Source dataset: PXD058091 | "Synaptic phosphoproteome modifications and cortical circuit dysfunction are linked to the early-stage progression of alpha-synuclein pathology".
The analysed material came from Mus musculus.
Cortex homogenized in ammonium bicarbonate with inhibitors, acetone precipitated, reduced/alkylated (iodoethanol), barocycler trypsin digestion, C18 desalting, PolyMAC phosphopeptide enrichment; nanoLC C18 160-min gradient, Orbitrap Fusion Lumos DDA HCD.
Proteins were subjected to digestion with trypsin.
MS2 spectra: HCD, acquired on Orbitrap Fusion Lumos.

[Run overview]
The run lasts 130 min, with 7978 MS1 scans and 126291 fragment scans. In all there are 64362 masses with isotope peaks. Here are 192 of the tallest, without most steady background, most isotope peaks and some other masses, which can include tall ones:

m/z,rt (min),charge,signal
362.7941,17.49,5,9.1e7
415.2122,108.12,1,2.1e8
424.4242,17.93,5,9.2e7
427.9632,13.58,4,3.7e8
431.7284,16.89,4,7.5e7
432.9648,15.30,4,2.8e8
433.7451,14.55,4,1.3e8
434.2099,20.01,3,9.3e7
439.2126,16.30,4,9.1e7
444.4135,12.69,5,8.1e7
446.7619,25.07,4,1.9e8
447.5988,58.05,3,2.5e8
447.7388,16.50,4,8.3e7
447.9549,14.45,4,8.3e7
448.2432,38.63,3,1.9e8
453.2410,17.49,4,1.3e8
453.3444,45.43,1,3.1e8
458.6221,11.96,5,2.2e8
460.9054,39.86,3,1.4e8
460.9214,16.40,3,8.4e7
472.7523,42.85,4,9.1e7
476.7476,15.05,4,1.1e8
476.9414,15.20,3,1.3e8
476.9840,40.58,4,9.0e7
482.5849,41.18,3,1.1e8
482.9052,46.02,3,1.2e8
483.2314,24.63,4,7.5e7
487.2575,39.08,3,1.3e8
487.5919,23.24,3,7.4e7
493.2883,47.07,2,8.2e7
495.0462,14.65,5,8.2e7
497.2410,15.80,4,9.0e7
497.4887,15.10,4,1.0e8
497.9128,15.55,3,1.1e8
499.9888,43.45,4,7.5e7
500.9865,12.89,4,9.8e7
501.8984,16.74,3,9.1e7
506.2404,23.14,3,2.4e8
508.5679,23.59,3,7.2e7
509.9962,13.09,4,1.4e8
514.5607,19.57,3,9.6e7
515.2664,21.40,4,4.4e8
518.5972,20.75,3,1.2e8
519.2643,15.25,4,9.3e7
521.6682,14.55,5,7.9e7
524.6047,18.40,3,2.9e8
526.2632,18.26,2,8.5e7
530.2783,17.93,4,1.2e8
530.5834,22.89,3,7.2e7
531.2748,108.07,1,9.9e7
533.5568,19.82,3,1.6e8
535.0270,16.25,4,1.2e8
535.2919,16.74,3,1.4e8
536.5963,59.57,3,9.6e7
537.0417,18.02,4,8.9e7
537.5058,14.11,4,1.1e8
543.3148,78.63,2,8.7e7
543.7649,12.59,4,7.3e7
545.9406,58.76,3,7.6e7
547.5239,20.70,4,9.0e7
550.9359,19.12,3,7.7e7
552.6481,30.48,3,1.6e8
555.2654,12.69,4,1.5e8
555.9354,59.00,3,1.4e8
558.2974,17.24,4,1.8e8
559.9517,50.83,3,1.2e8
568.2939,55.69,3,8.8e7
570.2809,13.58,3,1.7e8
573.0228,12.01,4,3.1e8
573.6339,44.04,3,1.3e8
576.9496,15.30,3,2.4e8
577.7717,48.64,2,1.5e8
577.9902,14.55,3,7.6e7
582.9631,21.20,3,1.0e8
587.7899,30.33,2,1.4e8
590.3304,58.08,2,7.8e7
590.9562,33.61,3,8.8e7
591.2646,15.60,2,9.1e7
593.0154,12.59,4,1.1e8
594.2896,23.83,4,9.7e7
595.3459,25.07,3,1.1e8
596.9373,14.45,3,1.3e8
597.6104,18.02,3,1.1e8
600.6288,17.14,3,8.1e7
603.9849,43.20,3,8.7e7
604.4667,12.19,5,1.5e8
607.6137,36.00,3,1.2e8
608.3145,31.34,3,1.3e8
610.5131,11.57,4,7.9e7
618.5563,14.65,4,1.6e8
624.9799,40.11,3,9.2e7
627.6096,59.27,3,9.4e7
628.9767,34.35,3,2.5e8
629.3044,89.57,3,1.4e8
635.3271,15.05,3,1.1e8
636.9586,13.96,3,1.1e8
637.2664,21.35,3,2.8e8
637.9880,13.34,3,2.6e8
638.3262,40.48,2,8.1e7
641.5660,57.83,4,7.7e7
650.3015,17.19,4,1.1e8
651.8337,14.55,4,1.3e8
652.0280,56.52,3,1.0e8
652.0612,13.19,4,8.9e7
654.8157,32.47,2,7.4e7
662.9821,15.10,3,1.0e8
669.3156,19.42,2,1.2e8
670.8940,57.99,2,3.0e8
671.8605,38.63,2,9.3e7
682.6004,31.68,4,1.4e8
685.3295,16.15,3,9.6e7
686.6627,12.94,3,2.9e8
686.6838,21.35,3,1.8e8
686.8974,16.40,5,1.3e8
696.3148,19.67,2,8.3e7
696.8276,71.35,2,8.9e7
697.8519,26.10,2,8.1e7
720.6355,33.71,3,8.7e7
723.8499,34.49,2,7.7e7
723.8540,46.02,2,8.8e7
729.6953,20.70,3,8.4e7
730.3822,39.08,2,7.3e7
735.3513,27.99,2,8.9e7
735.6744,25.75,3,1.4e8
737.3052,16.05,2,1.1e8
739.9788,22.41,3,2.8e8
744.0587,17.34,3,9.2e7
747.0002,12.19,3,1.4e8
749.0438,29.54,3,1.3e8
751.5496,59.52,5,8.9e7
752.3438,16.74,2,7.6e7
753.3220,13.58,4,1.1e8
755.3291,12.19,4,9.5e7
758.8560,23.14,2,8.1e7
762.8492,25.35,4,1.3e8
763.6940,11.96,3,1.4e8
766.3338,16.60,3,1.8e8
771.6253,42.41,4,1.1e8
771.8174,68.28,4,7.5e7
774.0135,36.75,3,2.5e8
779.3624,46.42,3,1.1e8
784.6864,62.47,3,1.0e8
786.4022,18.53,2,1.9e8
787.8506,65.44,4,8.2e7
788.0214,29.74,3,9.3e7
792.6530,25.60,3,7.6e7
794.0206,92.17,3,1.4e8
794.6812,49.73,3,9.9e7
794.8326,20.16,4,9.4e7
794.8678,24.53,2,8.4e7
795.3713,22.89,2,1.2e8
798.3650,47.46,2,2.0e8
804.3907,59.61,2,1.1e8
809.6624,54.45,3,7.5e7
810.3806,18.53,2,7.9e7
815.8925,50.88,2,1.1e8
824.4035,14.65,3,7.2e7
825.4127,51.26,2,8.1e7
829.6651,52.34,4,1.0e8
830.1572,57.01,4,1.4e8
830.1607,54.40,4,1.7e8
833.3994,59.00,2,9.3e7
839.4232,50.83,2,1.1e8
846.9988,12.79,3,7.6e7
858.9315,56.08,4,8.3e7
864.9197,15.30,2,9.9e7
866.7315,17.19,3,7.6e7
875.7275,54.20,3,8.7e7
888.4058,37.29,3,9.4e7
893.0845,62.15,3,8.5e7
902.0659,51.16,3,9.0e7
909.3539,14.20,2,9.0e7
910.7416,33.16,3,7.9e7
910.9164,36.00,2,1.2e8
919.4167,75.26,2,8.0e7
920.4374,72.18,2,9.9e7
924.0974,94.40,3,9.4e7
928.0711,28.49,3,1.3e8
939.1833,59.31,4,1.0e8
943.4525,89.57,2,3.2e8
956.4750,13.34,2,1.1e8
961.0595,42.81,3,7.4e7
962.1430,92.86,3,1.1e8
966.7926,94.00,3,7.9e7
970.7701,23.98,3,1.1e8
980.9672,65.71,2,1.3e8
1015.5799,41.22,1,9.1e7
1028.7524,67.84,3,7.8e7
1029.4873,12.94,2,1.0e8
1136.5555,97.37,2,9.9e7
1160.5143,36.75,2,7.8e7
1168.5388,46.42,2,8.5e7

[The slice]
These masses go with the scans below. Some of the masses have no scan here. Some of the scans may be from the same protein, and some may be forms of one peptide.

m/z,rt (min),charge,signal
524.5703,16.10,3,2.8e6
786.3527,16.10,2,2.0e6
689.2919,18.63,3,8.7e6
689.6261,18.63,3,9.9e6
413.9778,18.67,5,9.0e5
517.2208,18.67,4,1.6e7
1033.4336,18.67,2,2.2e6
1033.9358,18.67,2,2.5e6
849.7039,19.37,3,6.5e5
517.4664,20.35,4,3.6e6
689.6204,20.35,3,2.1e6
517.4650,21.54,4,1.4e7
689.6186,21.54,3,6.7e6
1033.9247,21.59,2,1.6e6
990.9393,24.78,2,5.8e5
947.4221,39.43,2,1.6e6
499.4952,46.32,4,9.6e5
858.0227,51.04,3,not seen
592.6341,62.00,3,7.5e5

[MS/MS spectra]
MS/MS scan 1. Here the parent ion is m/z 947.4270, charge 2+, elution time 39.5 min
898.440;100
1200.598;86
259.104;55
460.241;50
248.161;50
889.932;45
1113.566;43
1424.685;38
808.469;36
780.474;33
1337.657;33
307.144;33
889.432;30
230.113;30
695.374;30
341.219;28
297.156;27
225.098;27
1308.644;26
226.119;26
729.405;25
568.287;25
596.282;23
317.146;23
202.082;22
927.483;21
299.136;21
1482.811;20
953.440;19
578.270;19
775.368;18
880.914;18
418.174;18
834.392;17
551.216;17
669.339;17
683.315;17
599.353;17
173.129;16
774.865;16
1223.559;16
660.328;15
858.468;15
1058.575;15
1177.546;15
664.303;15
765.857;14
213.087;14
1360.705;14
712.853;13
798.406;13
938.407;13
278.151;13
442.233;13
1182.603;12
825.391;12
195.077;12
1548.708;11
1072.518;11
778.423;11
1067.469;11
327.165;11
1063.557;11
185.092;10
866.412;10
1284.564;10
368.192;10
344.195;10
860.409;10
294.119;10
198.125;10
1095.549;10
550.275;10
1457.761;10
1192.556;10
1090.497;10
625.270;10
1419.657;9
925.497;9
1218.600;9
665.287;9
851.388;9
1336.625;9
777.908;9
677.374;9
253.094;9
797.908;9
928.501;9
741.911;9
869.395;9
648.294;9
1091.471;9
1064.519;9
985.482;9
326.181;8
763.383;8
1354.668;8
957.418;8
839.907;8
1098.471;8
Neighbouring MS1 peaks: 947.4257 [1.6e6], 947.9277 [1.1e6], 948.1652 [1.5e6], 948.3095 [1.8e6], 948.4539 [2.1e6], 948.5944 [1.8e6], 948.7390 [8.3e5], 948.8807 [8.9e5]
Matched peaks: 248.161 = y2, 460.241 = y4, 858.468 = y7, 202.082 = b2, 259.104 = b3, 596.282 = b6, 683.315 = b7, 869.395 = b8, 442.233 = y4-H2O, 927.483 = y8-H3PO4, 1113.566 = y9-H3PO4, 1200.598 = y10-H3PO4, 1337.657 = y11-H3PO4, 669.339 = y11-H3PO4 2+, 1424.685 = y12-H3PO4, 712.853 = y12-H3PO4 2+, 797.908 = y14-H3PO4 2+, 578.270 = b6-H2O, 851.388 = b8-H2O, 1067.469 = b10-H3PO4, 1223.559 = b11-H3PO4, 1336.625 = b12-H3PO4, 1548.708 = b14-H3PO4, 774.865 = b14-H3PO4 2+, 825.391 = b15-H3PO4 2+, 568.287 = a6, 898.440 = precursor-H3PO4 2+, 775.368 = b14-H3PO4 2+ M+1, 798.406 = y14-H3PO4 2+ M+1
Top candidate: SNGLSHSWS(ph)ERIPDTK
Match confidence: 99%
Source protein: Disintegrin and metalloproteinase domain-containing protein 22 (Adam22, Q9R1V6)

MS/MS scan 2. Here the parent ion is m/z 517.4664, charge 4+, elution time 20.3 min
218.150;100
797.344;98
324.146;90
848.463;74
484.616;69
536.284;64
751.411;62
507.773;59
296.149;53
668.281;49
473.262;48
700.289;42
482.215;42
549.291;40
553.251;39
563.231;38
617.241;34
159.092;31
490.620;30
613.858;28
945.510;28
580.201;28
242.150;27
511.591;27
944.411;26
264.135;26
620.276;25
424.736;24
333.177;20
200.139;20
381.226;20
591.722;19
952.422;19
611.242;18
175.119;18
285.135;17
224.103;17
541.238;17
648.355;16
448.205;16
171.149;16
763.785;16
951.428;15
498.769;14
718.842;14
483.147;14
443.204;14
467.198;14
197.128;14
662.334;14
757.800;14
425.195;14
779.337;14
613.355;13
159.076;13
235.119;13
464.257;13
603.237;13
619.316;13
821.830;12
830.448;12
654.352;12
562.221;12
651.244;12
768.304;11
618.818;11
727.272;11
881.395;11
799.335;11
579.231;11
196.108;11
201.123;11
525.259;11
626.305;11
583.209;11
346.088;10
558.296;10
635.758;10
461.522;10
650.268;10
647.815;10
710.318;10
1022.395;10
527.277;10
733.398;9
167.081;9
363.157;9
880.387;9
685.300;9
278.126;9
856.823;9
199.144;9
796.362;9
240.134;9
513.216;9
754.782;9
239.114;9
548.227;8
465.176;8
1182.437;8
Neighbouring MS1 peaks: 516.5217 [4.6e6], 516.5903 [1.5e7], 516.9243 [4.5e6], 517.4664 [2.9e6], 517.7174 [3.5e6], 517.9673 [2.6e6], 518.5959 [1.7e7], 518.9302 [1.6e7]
Matched peaks: 218.150 = y2, 333.177 = y3, 448.205 = y4, 563.231 = y5, 700.289 = y6, 797.344 = y7, 944.411 = y8, 541.238 = y9 2+, 620.276 = y11 2+, 467.198 = y12 3+, 757.800 = y13 2+, 821.830 = y15 2+, 548.227 = y15 3+, 324.146 = b2, 425.195 = b3, 482.215 = b4, 553.251 = b5, 668.281 = b6, 562.221 = b10 2+, 635.758 = b11 2+, 617.241 = b16 3+, 200.139 = y2-H2O, 201.123 = y2-NH3, 779.337 = y7-H2O, 650.268 = b6-H2O, 296.149 = a2, 525.259 = a5, 513.216 = precursor-NH3 4+, 346.088 = int(N(deam)DD), 443.204 = int(GTHF), 465.176 = int(PHN(deam)D), 483.147 = int(HN(deam)DD), 580.201 = int(PHN(deam)DD), 159.092 = immonium W
Top candidate: HWTGADC(cam)GTHFPHN(deam)DDAK
Match confidence: 99%
Source protein: Disintegrin and metalloproteinase domain-containing protein 22 (Adam22, Q9R1V6)

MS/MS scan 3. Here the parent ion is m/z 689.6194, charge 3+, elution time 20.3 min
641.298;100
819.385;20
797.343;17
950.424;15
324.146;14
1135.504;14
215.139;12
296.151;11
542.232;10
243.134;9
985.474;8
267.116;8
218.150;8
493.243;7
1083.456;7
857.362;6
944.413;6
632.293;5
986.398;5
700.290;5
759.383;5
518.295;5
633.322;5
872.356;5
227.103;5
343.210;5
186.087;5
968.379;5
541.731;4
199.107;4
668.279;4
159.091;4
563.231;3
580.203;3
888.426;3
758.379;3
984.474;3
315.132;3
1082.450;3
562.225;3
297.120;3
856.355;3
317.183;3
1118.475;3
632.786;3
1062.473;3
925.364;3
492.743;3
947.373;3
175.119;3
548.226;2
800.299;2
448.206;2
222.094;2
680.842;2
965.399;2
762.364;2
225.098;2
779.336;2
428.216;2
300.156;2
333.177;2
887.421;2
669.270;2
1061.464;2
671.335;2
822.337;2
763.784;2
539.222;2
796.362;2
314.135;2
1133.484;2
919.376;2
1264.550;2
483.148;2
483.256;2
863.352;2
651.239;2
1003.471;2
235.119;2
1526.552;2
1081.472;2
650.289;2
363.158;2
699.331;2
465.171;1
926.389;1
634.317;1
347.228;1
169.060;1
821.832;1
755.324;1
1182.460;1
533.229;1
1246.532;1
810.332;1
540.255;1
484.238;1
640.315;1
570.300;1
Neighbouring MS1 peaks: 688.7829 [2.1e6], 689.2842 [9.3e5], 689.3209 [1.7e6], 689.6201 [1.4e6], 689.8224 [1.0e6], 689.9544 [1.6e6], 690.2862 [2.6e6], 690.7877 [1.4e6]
The same neutral mass as scan 2, at another charge and at about the same time. Shared peaks include scan 2's y3, y4, y5, y6, y7, y8, y15 2+ and y15 3+.
Matched peaks: 218.150 = y2, 333.177 = y3, 448.206 = y4, 563.231 = y5, 700.290 = y6, 797.343 = y7, 944.413 = y8, 1081.472 = y9, 821.832 = y15 2+, 548.226 = y15 3+, 872.356 = y16 2+, 965.399 = y17 2+, 324.146 = b2, 668.279 = b6, 562.225 = b10 2+, 810.332 = b14 2+, 779.336 = y7-H2O, 863.352 = y16-H2O 2+, 296.151 = a2, 465.171 = int(PHN(deam)D), 483.148 = int(HN(deam)DD), 580.203 = int(PHN(deam)DD), 651.239 = int(PHN(deam)DDA), 159.091 = immonium W, 822.337 = y15 2+ M+1
Top candidate: HWTGADC(cam)GTHFPHN(deam)DDAK
Match confidence: 99%
Source protein: Disintegrin and metalloproteinase domain-containing protein 22 (Adam22, Q9R1V6)

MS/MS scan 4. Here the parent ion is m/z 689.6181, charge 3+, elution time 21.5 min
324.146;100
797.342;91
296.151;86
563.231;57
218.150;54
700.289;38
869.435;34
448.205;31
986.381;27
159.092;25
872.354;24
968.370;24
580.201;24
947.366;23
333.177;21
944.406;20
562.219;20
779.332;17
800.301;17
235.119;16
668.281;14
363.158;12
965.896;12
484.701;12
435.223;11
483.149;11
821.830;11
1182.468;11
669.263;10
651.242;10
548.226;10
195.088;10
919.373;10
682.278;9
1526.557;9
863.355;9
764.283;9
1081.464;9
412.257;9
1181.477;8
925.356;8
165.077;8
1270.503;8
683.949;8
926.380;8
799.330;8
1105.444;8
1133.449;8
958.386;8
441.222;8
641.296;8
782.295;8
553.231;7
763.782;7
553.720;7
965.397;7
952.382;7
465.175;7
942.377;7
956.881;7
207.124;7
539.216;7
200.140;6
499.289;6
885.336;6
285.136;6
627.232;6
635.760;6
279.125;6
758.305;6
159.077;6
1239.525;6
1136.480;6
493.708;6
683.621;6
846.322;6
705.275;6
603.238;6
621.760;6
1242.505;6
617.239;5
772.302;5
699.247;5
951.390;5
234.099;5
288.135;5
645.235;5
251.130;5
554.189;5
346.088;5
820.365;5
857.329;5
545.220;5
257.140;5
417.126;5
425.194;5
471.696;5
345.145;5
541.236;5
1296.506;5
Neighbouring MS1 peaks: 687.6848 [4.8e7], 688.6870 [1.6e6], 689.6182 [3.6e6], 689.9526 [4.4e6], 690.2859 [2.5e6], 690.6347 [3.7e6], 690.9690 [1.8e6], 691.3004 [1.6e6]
Same precursor as scan 3. Shared peaks include that scan's y6, y7, y8, y9, y15 2+, y15 3+, y16 2+ and y17 2+.
Matched peaks: 218.150 = y2, 333.177 = y3, 448.205 = y4, 563.231 = y5, 700.289 = y6, 797.342 = y7, 944.406 = y8, 1081.464 = y9, 541.236 = y9 2+, 1239.525 = y11, 821.830 = y15 2+, 548.226 = y15 3+, 872.354 = y16 2+, 965.397 = y17 2+, 324.146 = b2, 425.194 = b3, 668.281 = b6, 885.336 = b8, 986.381 = b9, 562.219 = b10 2+, 1270.503 = b11, 635.760 = b11 2+, 925.356 = b16 2+, 200.140 = y2-H2O, 545.220 = y5-H2O, 682.278 = y6-H2O, 779.332 = y7-H2O, 863.355 = y16-H2O 2+, 956.881 = y17-NH3 2+, 968.370 = b9-H2O, 1105.444 = b10-H2O, 296.151 = a2, 958.386 = a9, 1242.505 = a11, 683.621 = precursor-H2O 3+, 683.949 = precursor-NH3 3+, 159.077 = int(TG), 207.124 = int(PH-CO), 235.119 = int(PH), 257.140 = int(HF-CO), 285.136 = int(HF), 288.135 = int(WT), 346.088 = int(N(deam)DD), 417.126 = int(N(deam)DDA), 465.175 = int(PHN(deam)D), 483.149 = int(HN(deam)DD), 580.201 = int(PHN(deam)DD), 651.242 = int(PHN(deam)DDA), 159.092 = immonium W, 965.896 = y17 2+ M+1
Top candidate: HWTGADC(cam)GTHFPHN(deam)DDAK
Match confidence: 99%
Source protein: Disintegrin and metalloproteinase domain-containing protein 22 (Adam22, Q9R1V6)

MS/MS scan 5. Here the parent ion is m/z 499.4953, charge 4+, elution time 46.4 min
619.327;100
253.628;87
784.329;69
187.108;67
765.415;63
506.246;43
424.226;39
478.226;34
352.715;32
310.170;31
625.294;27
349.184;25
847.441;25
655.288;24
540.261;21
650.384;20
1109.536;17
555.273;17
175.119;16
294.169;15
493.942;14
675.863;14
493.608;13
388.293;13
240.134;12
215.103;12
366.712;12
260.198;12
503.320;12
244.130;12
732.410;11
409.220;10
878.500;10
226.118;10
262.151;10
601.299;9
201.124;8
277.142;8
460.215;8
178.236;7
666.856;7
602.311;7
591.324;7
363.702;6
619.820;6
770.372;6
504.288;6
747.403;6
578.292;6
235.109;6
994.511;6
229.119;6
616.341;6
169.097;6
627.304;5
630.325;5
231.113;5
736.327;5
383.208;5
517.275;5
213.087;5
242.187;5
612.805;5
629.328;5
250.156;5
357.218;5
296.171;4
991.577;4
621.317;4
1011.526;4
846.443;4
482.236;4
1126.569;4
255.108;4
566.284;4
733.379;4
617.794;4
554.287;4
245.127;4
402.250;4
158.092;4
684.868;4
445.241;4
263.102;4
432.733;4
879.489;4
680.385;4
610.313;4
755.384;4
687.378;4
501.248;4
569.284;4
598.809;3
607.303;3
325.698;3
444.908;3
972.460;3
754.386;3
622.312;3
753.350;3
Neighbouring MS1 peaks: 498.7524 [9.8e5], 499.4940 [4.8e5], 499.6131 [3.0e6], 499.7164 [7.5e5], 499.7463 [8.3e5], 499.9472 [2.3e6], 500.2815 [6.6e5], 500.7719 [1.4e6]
Matched peaks: 175.119 = y1, 262.151 = y2, 349.184 = y3, 478.226 = y4, 625.294 = y5, 753.350 = y6, 432.733 = b8 2+, 1011.526 = b9, 578.292 = b11 2+, 158.092 = y1-NH3, 245.127 = y2-NH3, 460.215 = y4-H2O, 736.327 = y6-NH3, 240.134 = b2-H2O, 846.443 = b8-H2O, 569.284 = b11-H2O 2+, 612.805 = b12-H2O 2+
Top candidate: EKADAVHLFSGSQFESSR
Match confidence: 99%
Source protein: Disintegrin and metalloproteinase domain-containing protein 22 (Adam22, Q9R1V6)
Probably mixed in: HRPDLIDFDKLK (3+), giving 260.198 = y2, 294.169 = b2, 388.293 = y3, 503.320 = y4, 506.246 = b4, 619.327 = b5, 650.384 = y5, 765.415 = y6, 847.441 = b7, 878.500 = y7, 991.577 = y8, 994.511 = b8, 1109.536 = b9

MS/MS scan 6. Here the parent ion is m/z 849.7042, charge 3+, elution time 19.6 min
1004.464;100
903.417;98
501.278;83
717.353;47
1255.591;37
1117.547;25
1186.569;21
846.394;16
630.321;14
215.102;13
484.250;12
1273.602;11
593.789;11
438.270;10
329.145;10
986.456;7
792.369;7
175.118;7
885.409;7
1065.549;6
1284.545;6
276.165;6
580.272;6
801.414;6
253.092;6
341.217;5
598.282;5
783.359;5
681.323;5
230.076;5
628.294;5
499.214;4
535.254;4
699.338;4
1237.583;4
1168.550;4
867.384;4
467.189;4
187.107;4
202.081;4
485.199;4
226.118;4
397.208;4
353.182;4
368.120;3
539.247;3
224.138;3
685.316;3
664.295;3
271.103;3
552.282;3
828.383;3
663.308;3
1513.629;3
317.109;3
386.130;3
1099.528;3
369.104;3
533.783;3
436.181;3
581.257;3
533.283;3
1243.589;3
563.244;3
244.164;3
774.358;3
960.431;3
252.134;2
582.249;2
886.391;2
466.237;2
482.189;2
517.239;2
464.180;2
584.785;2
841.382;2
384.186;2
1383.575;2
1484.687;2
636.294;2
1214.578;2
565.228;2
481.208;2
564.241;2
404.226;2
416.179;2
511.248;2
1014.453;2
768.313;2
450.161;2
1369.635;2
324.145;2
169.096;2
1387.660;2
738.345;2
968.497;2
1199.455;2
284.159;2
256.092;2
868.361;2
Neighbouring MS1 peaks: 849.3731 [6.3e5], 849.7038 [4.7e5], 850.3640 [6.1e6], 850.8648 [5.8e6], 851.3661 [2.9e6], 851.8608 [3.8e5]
Matched peaks: 244.164 = y2, 341.217 = y3, 438.270 = y4, 968.497 = y9, 1065.549 = y10, 533.283 = y10 2+, 1014.453 = y18 2+, 256.092 = b3-H2O, 1199.455 = b12-H3PO4, 1383.575 = b14-H3PO4, 533.783 = y10 2+ M+1
Top candidate: GSETGSETHES(ph)DLAPSDKEAPPPK as its M+1 isotope
Match confidence: 15%
Runners-up: GSET(ph)GSETHESDLAPSDKEAPPPK as its M+1 isotope - 15%; GSETGSET(ph)HESDLAPSDKEAPPPK as its M+1 isotope - 5%; GS(ph)ETGSETHESDLAPSDKEAPPPK as its M+1 isotope - 5%
Source protein: Protein PRRC2A (Prrc2a, Q7TSC1), if the peptide is right

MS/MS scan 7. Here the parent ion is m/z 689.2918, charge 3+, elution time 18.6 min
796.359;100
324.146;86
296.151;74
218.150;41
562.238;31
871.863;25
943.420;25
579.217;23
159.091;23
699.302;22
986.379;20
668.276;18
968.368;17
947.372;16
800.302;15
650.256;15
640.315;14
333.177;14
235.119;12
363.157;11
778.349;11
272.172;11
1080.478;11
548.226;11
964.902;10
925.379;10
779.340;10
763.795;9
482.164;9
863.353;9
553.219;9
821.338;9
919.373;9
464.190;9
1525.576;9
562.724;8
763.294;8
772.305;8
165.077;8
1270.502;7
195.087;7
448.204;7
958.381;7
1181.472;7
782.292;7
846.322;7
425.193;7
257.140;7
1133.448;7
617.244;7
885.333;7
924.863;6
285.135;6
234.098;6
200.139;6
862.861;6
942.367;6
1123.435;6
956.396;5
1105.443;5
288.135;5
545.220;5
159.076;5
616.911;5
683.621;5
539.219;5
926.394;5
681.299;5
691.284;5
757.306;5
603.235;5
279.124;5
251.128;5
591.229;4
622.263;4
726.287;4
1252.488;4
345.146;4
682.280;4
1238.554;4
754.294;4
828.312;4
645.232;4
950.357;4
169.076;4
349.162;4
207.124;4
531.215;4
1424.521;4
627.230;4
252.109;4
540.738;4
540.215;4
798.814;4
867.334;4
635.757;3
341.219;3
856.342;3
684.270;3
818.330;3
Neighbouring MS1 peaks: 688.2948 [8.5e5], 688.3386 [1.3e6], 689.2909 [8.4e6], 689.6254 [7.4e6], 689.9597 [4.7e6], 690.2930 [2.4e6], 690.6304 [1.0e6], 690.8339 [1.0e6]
Compared with scan 4, this peptide measures about 0.98 Da lighter. The peaks in common include scan 4's b6, b8, b9, b11, b11 2+, y2, y3 and y4. Moved by the same mass, divided by the ion's charge: scan 4's b16 2+ to 924.863, y6 to 699.302, y7 to 796.359, y8 to 943.420, y9 to 1080.478.
Matched peaks: 218.150 = y2, 333.177 = y3, 448.204 = y4, 562.238 = y5, 699.302 = y6, 796.359 = y7, 943.420 = y8, 1080.478 = y9, 540.738 = y9 2+, 1238.554 = y11, 757.306 = y13 2+, 821.338 = y15 2+, 871.863 = y16 2+, 964.902 = y17 2+, 324.146 = b2, 425.193 = b3, 668.276 = b6, 828.312 = b7, 885.333 = b8, 986.379 = b9, 1123.435 = b10, 1270.502 = b11, 635.757 = b11 2+, 867.334 = b15 2+, 924.863 = b16 2+, 200.139 = y2-H2O, 545.220 = y5-NH3, 681.299 = y6-H2O, 682.280 = y6-NH3, 778.349 = y7-H2O, 779.340 = y7-NH3, 926.394 = y8-NH3, 691.284 = y12-NH3 2+, 862.861 = y16-H2O 2+, 863.353 = y16-NH3 2+, 956.396 = y17-NH3 2+, 968.368 = b9-H2O, 553.219 = b10-H2O 2+, 1252.488 = b11-H2O, 296.151 = a2, 958.381 = a9, 683.621 = precursor-NH3 3+, 159.076 = int(TG), 207.124 = int(PH-CO), 235.119 = int(PH), 252.109 = int(HN), 257.140 = int(HF-CO), 285.135 = int(HF), 288.135 = int(WT), 349.162 = int(PHN), 464.190 = int(PHND), 482.164 = int(HNDD), 579.217 = int(PHNDD), 650.256 = int(PHNDDA), 159.091 = immonium W
Top candidate: HWTGADC(cam)GTHFPHNDDAK
Match confidence: 99%
Source protein: Disintegrin and metalloproteinase domain-containing protein 22 (Adam22, Q9R1V6)

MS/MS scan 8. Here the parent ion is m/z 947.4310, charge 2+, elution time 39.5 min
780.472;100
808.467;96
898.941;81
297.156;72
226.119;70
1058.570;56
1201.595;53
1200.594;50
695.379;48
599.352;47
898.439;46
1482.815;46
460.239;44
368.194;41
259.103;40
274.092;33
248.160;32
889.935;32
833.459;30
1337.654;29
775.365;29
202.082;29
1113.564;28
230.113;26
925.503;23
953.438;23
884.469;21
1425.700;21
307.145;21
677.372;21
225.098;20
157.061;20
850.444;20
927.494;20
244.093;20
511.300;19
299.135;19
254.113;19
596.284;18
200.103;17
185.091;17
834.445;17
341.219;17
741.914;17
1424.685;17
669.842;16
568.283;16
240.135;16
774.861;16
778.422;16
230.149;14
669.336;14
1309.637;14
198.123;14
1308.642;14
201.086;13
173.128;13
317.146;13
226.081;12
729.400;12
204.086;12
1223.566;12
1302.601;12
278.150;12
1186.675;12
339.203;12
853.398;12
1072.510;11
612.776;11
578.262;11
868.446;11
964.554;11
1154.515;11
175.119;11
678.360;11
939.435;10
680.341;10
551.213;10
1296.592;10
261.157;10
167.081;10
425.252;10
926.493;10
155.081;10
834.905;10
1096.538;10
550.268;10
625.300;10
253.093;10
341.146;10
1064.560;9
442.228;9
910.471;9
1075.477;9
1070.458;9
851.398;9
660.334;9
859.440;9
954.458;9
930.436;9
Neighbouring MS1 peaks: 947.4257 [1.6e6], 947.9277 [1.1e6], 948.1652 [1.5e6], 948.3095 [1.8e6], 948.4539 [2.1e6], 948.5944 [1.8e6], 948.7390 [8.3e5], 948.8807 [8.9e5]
The same precursor as scan 1 and at about the same time. Recurring here: that scan's b2, b3, b6, y2 and y4.
Matched peaks: 248.160 = y2, 460.239 = y4, 202.082 = b2, 259.103 = b3, 596.284 = b6, 230.149 = y2-H2O, 442.228 = y4-H2O, 927.494 = y8-H3PO4, 1113.564 = y9-H3PO4, 1200.594 = y10-H3PO4, 1337.654 = y11-H3PO4, 669.336 = y11-H3PO4 2+, 1424.685 = y12-H3PO4, 578.262 = b6-H2O, 774.861 = b14-H3PO4 2+, 568.283 = a6, 898.439 = precursor-H3PO4 2+, 669.842 = y11-H3PO4 2+ M+1, 775.365 = b14-H3PO4 2+ M+1, 898.941 = precursor-H3PO4 2+ M+1, 1201.595 = y10-H3PO4 M+1, 1425.700 = y12-H3PO4 M+1
Top candidate: SNGLSHSWS(ph)ERIPDTK
Match confidence: 95%
Runners-up: SNGLSHS(ph)WSERIPDTK - 5%
Source protein: Disintegrin and metalloproteinase domain-containing protein 22 (Adam22, Q9R1V6)

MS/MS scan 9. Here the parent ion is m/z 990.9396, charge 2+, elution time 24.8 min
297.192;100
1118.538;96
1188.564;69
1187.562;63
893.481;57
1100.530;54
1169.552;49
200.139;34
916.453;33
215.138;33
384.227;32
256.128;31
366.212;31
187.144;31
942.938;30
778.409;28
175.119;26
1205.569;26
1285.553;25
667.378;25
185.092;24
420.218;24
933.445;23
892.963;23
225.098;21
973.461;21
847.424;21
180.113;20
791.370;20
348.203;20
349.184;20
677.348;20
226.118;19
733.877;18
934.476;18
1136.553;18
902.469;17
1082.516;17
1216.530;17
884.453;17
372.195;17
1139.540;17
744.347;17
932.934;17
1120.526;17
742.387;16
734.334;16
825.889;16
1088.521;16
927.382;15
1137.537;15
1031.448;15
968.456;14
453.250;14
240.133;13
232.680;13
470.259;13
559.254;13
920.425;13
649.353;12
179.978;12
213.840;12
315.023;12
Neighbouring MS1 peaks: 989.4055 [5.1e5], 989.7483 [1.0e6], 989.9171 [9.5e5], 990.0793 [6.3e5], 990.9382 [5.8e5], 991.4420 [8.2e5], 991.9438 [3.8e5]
Matched peaks: 175.119 = y1, 349.184 = y3, 420.218 = y4, 677.348 = y7, 778.409 = y8, 1216.530 = y12, 215.138 = b2, 470.259 = b5, 847.424 = y9-H3PO4, 927.382 = y9-H2O, 934.476 = y10-H3PO4, 1118.538 = y12-H3PO4, 1285.553 = y13-H3PO4, 791.370 = y16-H3PO4 2+, 667.378 = b7-H3PO4, 187.144 = a2, 256.128 = int(SPA), 297.192 = int(PAK), 384.227 = int(SPAK)
Top candidate: TLSPAKS(ph)PSSS(ph)TGSIASSR
Match confidence: 75%
Runners-up: TLSPAKS(ph)PSS(ph)STGSIASSR - 10%; TLSPAKS(ph)PS(ph)SSTGSIASSR - 5%; TLSPAKS(ph)PSSST(ph)GSIASSR - 5%
Source protein: Disintegrin and metalloproteinase domain-containing protein 22 (Adam22, Q9R1V6)

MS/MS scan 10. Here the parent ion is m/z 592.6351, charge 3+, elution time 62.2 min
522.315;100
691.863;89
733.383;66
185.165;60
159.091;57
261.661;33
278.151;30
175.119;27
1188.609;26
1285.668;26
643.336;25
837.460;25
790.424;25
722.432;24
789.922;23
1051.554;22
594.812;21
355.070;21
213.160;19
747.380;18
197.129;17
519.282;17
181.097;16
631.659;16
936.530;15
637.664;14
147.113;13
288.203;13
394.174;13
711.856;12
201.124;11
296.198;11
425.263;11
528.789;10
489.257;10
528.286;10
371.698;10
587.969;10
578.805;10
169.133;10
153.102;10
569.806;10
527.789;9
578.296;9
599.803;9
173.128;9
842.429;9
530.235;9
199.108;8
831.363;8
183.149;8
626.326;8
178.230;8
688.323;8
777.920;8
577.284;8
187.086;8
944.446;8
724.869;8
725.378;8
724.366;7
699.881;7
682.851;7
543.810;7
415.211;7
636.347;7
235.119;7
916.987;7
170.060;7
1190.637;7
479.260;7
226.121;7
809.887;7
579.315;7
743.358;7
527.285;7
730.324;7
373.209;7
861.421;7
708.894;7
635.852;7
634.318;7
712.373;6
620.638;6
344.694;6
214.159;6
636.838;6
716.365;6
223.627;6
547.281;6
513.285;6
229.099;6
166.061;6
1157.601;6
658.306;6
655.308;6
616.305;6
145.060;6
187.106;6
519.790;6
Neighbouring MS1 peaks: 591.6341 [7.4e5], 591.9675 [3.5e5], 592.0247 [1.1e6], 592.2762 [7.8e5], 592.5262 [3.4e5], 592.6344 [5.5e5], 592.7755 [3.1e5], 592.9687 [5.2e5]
Matched peaks: 175.119 = y1, 288.203 = y2, 425.263 = y3, 522.315 = y4, 261.661 = y4 2+, 722.432 = y6, 837.460 = y7, 936.530 = y8, 1051.554 = y9, 1188.609 = y10, 594.812 = y10 2+, 1285.668 = y11, 643.336 = y11 2+, 691.863 = y12 2+, 213.160 = b2, 394.174 = b3, 682.851 = y12-H2O 2+, 733.383 = y13-H3PO4 2+, 789.922 = y14-H3PO4 2+, 296.198 = b3-H3PO4, 371.698 = b7-H3PO4 2+, 578.805 = b11-H3PO4 2+, 185.165 = a2, 173.128 = int(SL-CO), 201.124 = int(SL), 235.119 = int(PH), 790.424 = y14-H3PO4 2+ M+1
Top candidate: VLT(ph)PPHDVDSLPHLR
Match confidence: 99%
Source protein: Calmodulin-regulated spectrin-associated protein 3 (Camsap3, Q80VC9)

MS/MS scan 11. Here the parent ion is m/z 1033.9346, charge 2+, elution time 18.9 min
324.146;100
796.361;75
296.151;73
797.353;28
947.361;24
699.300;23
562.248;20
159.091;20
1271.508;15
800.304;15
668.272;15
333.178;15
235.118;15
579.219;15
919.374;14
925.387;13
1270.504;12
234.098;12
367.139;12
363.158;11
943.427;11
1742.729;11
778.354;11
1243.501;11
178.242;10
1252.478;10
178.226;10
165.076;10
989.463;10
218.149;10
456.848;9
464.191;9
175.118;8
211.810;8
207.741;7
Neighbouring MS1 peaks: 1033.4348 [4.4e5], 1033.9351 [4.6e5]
Matched peaks: 218.149 = y2, 333.178 = y3, 562.248 = y5, 699.300 = y6, 796.361 = y7, 943.427 = y8, 1742.729 = y16, 324.146 = b2, 668.272 = b6, 1270.504 = b11, 778.354 = y7-H2O, 1252.478 = b11-H2O, 296.151 = a2, 235.118 = int(PH), 367.139 = int(HND), 464.191 = int(PHND), 579.219 = int(PHNDD), 159.091 = immonium W, 1271.508 = b11 M+1
Top candidate: HWTGADC(cam)GTHFPHNDDAK as its M+1 isotope
Match confidence: 90%
Source protein: Disintegrin and metalloproteinase domain-containing protein 22 (Adam22, Q9R1V6)

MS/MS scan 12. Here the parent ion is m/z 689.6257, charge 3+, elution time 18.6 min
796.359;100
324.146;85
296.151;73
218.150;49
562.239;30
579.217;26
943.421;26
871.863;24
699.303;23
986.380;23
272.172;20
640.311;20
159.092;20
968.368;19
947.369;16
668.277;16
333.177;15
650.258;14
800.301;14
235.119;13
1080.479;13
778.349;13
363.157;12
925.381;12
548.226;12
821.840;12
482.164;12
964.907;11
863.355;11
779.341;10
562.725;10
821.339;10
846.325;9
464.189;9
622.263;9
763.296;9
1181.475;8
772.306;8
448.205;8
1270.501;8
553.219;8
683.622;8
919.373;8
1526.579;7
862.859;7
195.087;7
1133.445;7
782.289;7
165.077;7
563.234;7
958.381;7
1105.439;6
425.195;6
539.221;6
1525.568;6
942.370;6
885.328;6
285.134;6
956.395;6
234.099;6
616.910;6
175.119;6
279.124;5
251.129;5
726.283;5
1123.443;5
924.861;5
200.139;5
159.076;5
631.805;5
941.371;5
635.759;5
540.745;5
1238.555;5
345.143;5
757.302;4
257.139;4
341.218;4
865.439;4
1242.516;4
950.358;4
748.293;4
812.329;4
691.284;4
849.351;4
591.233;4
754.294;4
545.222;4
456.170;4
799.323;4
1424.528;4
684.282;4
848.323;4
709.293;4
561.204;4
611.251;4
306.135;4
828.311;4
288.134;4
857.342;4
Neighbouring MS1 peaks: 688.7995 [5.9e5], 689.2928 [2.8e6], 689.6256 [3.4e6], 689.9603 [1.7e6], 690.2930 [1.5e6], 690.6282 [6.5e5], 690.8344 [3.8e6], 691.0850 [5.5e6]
Matched peaks: 218.150 = y2, 333.177 = y3, 448.205 = y4, 562.239 = y5, 699.303 = y6, 796.359 = y7, 943.421 = y8, 1080.479 = y9, 540.745 = y9 2+, 1238.555 = y11, 757.302 = y13 2+, 821.339 = y15 2+, 871.863 = y16 2+, 964.907 = y17 2+, 324.146 = b2, 425.195 = b3, 668.277 = b6, 828.311 = b7, 885.328 = b8, 986.380 = b9, 1123.443 = b10, 1270.501 = b11, 635.759 = b11 2+, 684.282 = b12 2+, 924.861 = b16 2+, 200.139 = y2-H2O, 545.222 = y5-NH3, 778.349 = y7-H2O, 779.341 = y7-NH3, 691.284 = y12-NH3 2+, 748.293 = y13-H2O 2+, 812.329 = y15-H2O 2+, 862.859 = y16-H2O 2+, 863.355 = y16-NH3 2+, 956.395 = y17-NH3 2+, 306.135 = b2-H2O, 650.258 = b6-H2O, 968.368 = b9-H2O, 1105.439 = b10-H2O, 553.219 = b10-H2O 2+, 296.151 = a2, 857.342 = a8, 958.381 = a9, 1242.516 = a11, 683.622 = precursor-NH3 3+, 159.076 = int(TG), 235.119 = int(PH), 257.139 = int(HF-CO), 285.134 = int(HF), 288.134 = int(WT), 345.143 = int(TGAD), 464.189 = int(PHND), 482.164 = int(HNDD), 579.217 = int(PHNDD), 159.092 = immonium W, 821.840 = y15 2+ M+1
Top candidate: HWTGADC(cam)GTHFPHNDDAK as its M+1 isotope
Match confidence: 99%
Source protein: Disintegrin and metalloproteinase domain-containing protein 22 (Adam22, Q9R1V6)

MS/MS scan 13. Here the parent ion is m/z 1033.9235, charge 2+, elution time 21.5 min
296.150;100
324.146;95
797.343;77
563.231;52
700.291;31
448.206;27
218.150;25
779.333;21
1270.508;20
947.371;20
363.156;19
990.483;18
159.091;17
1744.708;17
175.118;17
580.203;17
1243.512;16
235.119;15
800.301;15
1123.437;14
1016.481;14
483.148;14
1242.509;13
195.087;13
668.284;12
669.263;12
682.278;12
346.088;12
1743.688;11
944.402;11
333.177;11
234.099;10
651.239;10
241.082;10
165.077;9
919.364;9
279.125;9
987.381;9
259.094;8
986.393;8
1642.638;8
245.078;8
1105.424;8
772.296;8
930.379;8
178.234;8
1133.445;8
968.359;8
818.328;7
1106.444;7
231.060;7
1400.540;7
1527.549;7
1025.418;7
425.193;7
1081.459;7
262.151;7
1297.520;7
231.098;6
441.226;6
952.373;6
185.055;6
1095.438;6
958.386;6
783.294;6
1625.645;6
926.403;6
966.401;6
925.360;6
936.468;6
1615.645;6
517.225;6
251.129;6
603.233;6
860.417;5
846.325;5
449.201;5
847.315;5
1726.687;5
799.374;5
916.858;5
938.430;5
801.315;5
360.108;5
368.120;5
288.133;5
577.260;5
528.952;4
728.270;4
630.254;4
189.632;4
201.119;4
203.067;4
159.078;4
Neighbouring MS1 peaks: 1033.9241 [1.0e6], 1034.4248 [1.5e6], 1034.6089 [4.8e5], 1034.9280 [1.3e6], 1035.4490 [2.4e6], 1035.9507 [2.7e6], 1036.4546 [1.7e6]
Same neutral mass as scan 4, in a different charge state and at about the same time. The peaks in common include that scan's b11, b16 2+, y2, y3, y4, y5, y6 and y7.
Matched peaks: 218.150 = y2, 333.177 = y3, 448.206 = y4, 563.231 = y5, 700.291 = y6, 797.343 = y7, 324.146 = b2, 425.193 = b3, 668.284 = b6, 1123.437 = b10, 1270.508 = b11, 925.360 = b16 2+, 682.278 = y6-H2O, 779.333 = y7-H2O, 926.403 = y8-H2O, 1726.687 = y16-NH3, 1105.424 = b10-H2O, 801.315 = b14-H2O 2+, 296.150 = a2, 1095.438 = a10, 1242.509 = a11, 1025.418 = precursor-NH3 2+, 159.078 = int(TG), 203.067 = int(N(deam)D-CO), 231.060 = int(N(deam)D), 235.119 = int(PH), 288.133 = int(WT), 346.088 = int(N(deam)DD), 368.120 = int(HN(deam)D), 483.148 = int(HN(deam)DD), 580.203 = int(PHN(deam)DD), 651.239 = int(PHN(deam)DDA), 159.091 = immonium W, 1243.512 = a11 M+1
Top candidate: HWTGADC(cam)GTHFPHN(deam)DDAK
Match confidence: 99%
Source protein: Disintegrin and metalloproteinase domain-containing protein 22 (Adam22, Q9R1V6)

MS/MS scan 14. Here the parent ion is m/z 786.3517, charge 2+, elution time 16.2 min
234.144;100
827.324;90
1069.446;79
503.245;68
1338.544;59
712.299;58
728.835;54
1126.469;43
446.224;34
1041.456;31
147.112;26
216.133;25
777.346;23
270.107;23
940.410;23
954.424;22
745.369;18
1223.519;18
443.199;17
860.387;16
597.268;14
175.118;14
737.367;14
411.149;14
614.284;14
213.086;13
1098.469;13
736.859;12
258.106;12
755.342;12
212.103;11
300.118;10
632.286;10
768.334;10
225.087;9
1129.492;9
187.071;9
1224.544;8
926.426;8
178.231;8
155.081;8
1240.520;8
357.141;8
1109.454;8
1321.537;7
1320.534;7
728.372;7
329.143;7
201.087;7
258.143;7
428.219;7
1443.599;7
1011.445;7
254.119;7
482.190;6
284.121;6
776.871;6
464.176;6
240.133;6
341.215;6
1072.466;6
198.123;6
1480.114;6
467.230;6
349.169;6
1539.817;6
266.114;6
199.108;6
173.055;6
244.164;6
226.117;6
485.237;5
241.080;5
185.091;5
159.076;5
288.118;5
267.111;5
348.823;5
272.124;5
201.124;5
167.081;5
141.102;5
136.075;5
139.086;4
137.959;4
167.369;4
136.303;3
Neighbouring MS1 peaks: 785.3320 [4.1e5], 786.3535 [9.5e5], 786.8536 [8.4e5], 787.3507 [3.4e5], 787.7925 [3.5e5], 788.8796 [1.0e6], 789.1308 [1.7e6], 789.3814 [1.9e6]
Matched peaks: 147.112 = y1, 234.144 = y2, 349.169 = y3, 446.224 = y4, 503.245 = y5, 632.286 = y6, 745.369 = y7, 860.387 = y8, 1072.466 = y10, 1129.492 = y11, 728.835 = y15 2+, 173.055 = b2, 443.199 = b5, 597.268 = b7, 712.299 = b8, 827.324 = b9, 940.410 = b10, 1069.446 = b11, 1126.469 = b12, 1223.519 = b13, 1338.544 = b14, 216.133 = y2-H2O, 428.219 = y4-H2O, 485.237 = y5-H2O, 614.284 = y6-H2O, 1109.454 = b12-NH3, 1320.534 = b14-H2O, 1321.537 = b14-NH3, 1041.456 = a11, 1098.469 = a12, 777.346 = precursor-H2O 2+, 155.081 = int(GP), 159.076 = int(EG-CO), 185.091 = int(PD-CO), 187.071 = int(EG), 213.086 = int(PD), 266.114 = int(EGP-H2O), 270.107 = int(GPD), 284.121 = int(EGP), 300.118 = int(PDS), 357.141 = int(GPDS)
Top candidate: DGGGRGPDDLEGPDSK
Match confidence: 99%
Source protein: Protein PRRC2A (Prrc2a, Q7TSC1)

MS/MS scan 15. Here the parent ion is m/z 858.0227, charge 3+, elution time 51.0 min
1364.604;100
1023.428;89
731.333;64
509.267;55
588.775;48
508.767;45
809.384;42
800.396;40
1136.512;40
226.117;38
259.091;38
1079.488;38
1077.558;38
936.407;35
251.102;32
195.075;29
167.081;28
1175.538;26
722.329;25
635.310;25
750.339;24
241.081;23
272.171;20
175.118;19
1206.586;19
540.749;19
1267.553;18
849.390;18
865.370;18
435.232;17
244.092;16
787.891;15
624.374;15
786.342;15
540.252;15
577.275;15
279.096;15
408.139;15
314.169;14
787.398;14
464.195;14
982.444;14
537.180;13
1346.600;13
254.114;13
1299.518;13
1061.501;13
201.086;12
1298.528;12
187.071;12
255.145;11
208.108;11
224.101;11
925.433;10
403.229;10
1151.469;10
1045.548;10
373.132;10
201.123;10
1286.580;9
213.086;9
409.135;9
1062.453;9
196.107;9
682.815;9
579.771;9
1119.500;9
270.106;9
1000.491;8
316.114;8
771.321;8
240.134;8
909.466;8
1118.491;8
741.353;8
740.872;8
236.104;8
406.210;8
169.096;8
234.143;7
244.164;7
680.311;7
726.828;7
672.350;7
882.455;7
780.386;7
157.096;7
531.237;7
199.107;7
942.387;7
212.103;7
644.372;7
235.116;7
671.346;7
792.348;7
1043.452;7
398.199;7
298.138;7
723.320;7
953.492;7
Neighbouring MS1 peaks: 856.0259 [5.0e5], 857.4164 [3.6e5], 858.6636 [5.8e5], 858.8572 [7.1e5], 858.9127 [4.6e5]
Matched peaks: 234.143 = y2, 680.311 = y7, 925.433 = y10, 982.444 = y11, 1079.488 = y12, 540.252 = y12 2+, 588.775 = y13 2+, 398.199 = b4, 1061.501 = y12-H2O, 1062.453 = y12-NH3, 531.237 = y12-H2O 2+, 579.771 = y13-H2O 2+, 786.342 = b8-H3PO4, 1151.469 = b11-H3PO4, 1298.528 = b12-H3PO4, 540.749 = y12 2+ M+1
Top candidate: KPGDGDS(ph)FYSDFPPGGSTNSASSSK
Match confidence: 70%
Runners-up: KPGDGDSFYS(ph)DFPPGGSTNSASSSK - 10%; KPGDGDSFY(ph)SDFPPGGSTNSASSSK - 5%
Source protein: Disintegrin and metalloproteinase domain-containing protein 22 (Adam22, Q9R1V6)

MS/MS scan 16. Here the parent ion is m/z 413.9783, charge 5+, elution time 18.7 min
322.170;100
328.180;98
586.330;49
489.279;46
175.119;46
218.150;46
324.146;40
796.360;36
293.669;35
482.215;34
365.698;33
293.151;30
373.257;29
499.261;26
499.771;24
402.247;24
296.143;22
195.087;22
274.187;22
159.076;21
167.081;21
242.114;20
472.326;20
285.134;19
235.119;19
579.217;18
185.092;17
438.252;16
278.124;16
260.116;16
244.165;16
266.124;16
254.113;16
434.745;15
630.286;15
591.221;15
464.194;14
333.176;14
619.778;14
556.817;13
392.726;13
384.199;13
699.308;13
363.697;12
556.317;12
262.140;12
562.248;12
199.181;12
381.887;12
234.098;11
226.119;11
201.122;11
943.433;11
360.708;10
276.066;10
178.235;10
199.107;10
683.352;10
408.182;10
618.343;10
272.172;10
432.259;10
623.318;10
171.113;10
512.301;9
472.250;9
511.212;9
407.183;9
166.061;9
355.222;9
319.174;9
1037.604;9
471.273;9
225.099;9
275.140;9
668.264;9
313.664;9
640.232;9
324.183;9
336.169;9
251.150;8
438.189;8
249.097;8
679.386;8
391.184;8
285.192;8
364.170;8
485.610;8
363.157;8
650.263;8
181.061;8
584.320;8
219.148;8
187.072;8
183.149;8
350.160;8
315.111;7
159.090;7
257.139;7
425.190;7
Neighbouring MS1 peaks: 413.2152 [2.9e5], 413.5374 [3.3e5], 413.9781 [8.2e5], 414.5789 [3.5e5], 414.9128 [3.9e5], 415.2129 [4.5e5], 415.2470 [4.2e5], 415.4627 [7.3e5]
Same neutral mass as scan 7, at another charge and at about the same time. The peaks in common include that scan's b2, b3, y2, y3, y5, y6, y7 and y8.
Matched peaks: 218.150 = y2, 333.176 = y3, 562.248 = y5, 699.308 = y6, 350.160 = y6 2+, 796.360 = y7, 266.124 = y7 3+, 943.433 = y8, 619.778 = y11 2+, 324.146 = b2, 425.190 = b3, 482.215 = b4, 201.122 = y2-NH3, 407.183 = b3-H2O, 650.263 = b6-H2O, 159.090 = immonium W
Top candidate: HWTGADC(cam)GTHFPHNDDAK
Match confidence: 99%
Source protein: Disintegrin and metalloproteinase domain-containing protein 22 (Adam22, Q9R1V6)

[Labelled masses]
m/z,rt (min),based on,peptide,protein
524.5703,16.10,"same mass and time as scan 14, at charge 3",DGGGRGPDDLEGPDSK,Prrc2a
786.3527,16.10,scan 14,DGGGRGPDDLEGPDSK,Prrc2a
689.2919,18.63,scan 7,HWTGADC(cam)GTHFPHNDDAK,Adam22
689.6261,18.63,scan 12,HWTGADC(cam)GTHFPHNDDAK as its M+1 isotope,Adam22
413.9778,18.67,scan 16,HWTGADC(cam)GTHFPHNDDAK,Adam22
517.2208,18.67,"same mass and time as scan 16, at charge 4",HWTGADC(cam)GTHFPHNDDAK,Adam22
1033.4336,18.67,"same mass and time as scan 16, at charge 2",HWTGADC(cam)GTHFPHNDDAK,Adam22
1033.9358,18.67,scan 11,HWTGADC(cam)GTHFPHNDDAK as its M+1 isotope,Adam22
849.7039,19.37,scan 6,GSETGSETHES(ph)DLAPSDKEAPPPK as its M+1 isotope (only a guess),"Prrc2a, if the peptide is right"
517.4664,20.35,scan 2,HWTGADC(cam)GTHFPHN(deam)DDAK,Adam22
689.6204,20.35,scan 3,HWTGADC(cam)GTHFPHN(deam)DDAK,Adam22
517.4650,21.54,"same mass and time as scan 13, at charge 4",HWTGADC(cam)GTHFPHN(deam)DDAK,Adam22
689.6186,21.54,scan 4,HWTGADC(cam)GTHFPHN(deam)DDAK,Adam22
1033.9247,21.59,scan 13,HWTGADC(cam)GTHFPHN(deam)DDAK,Adam22
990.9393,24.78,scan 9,TLSPAKS(ph)PSSS(ph)TGSIASSR (site uncertain),Adam22
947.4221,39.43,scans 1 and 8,SNGLSHSWS(ph)ERIPDTK,Adam22
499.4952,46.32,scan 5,EKADAVHLFSGSQFESSR,Adam22
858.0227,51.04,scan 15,KPGDGDS(ph)FYSDFPPGGSTNSASSSK (site uncertain),Adam22
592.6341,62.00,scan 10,VLT(ph)PPHDVDSLPHLR,Camsap3

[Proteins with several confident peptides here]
- Scans 1, 2, 3, 4, 5, 7, 8, 9, 11, 12, 13, 15 and 16: 5 peptides of Disintegrin and metalloproteinase domain-containing protein 22 (Adam22, Q9R1V6). These scans cover residues 320-337, 703-720, 775-799, 802-817 and 858-876 of its 904 residues.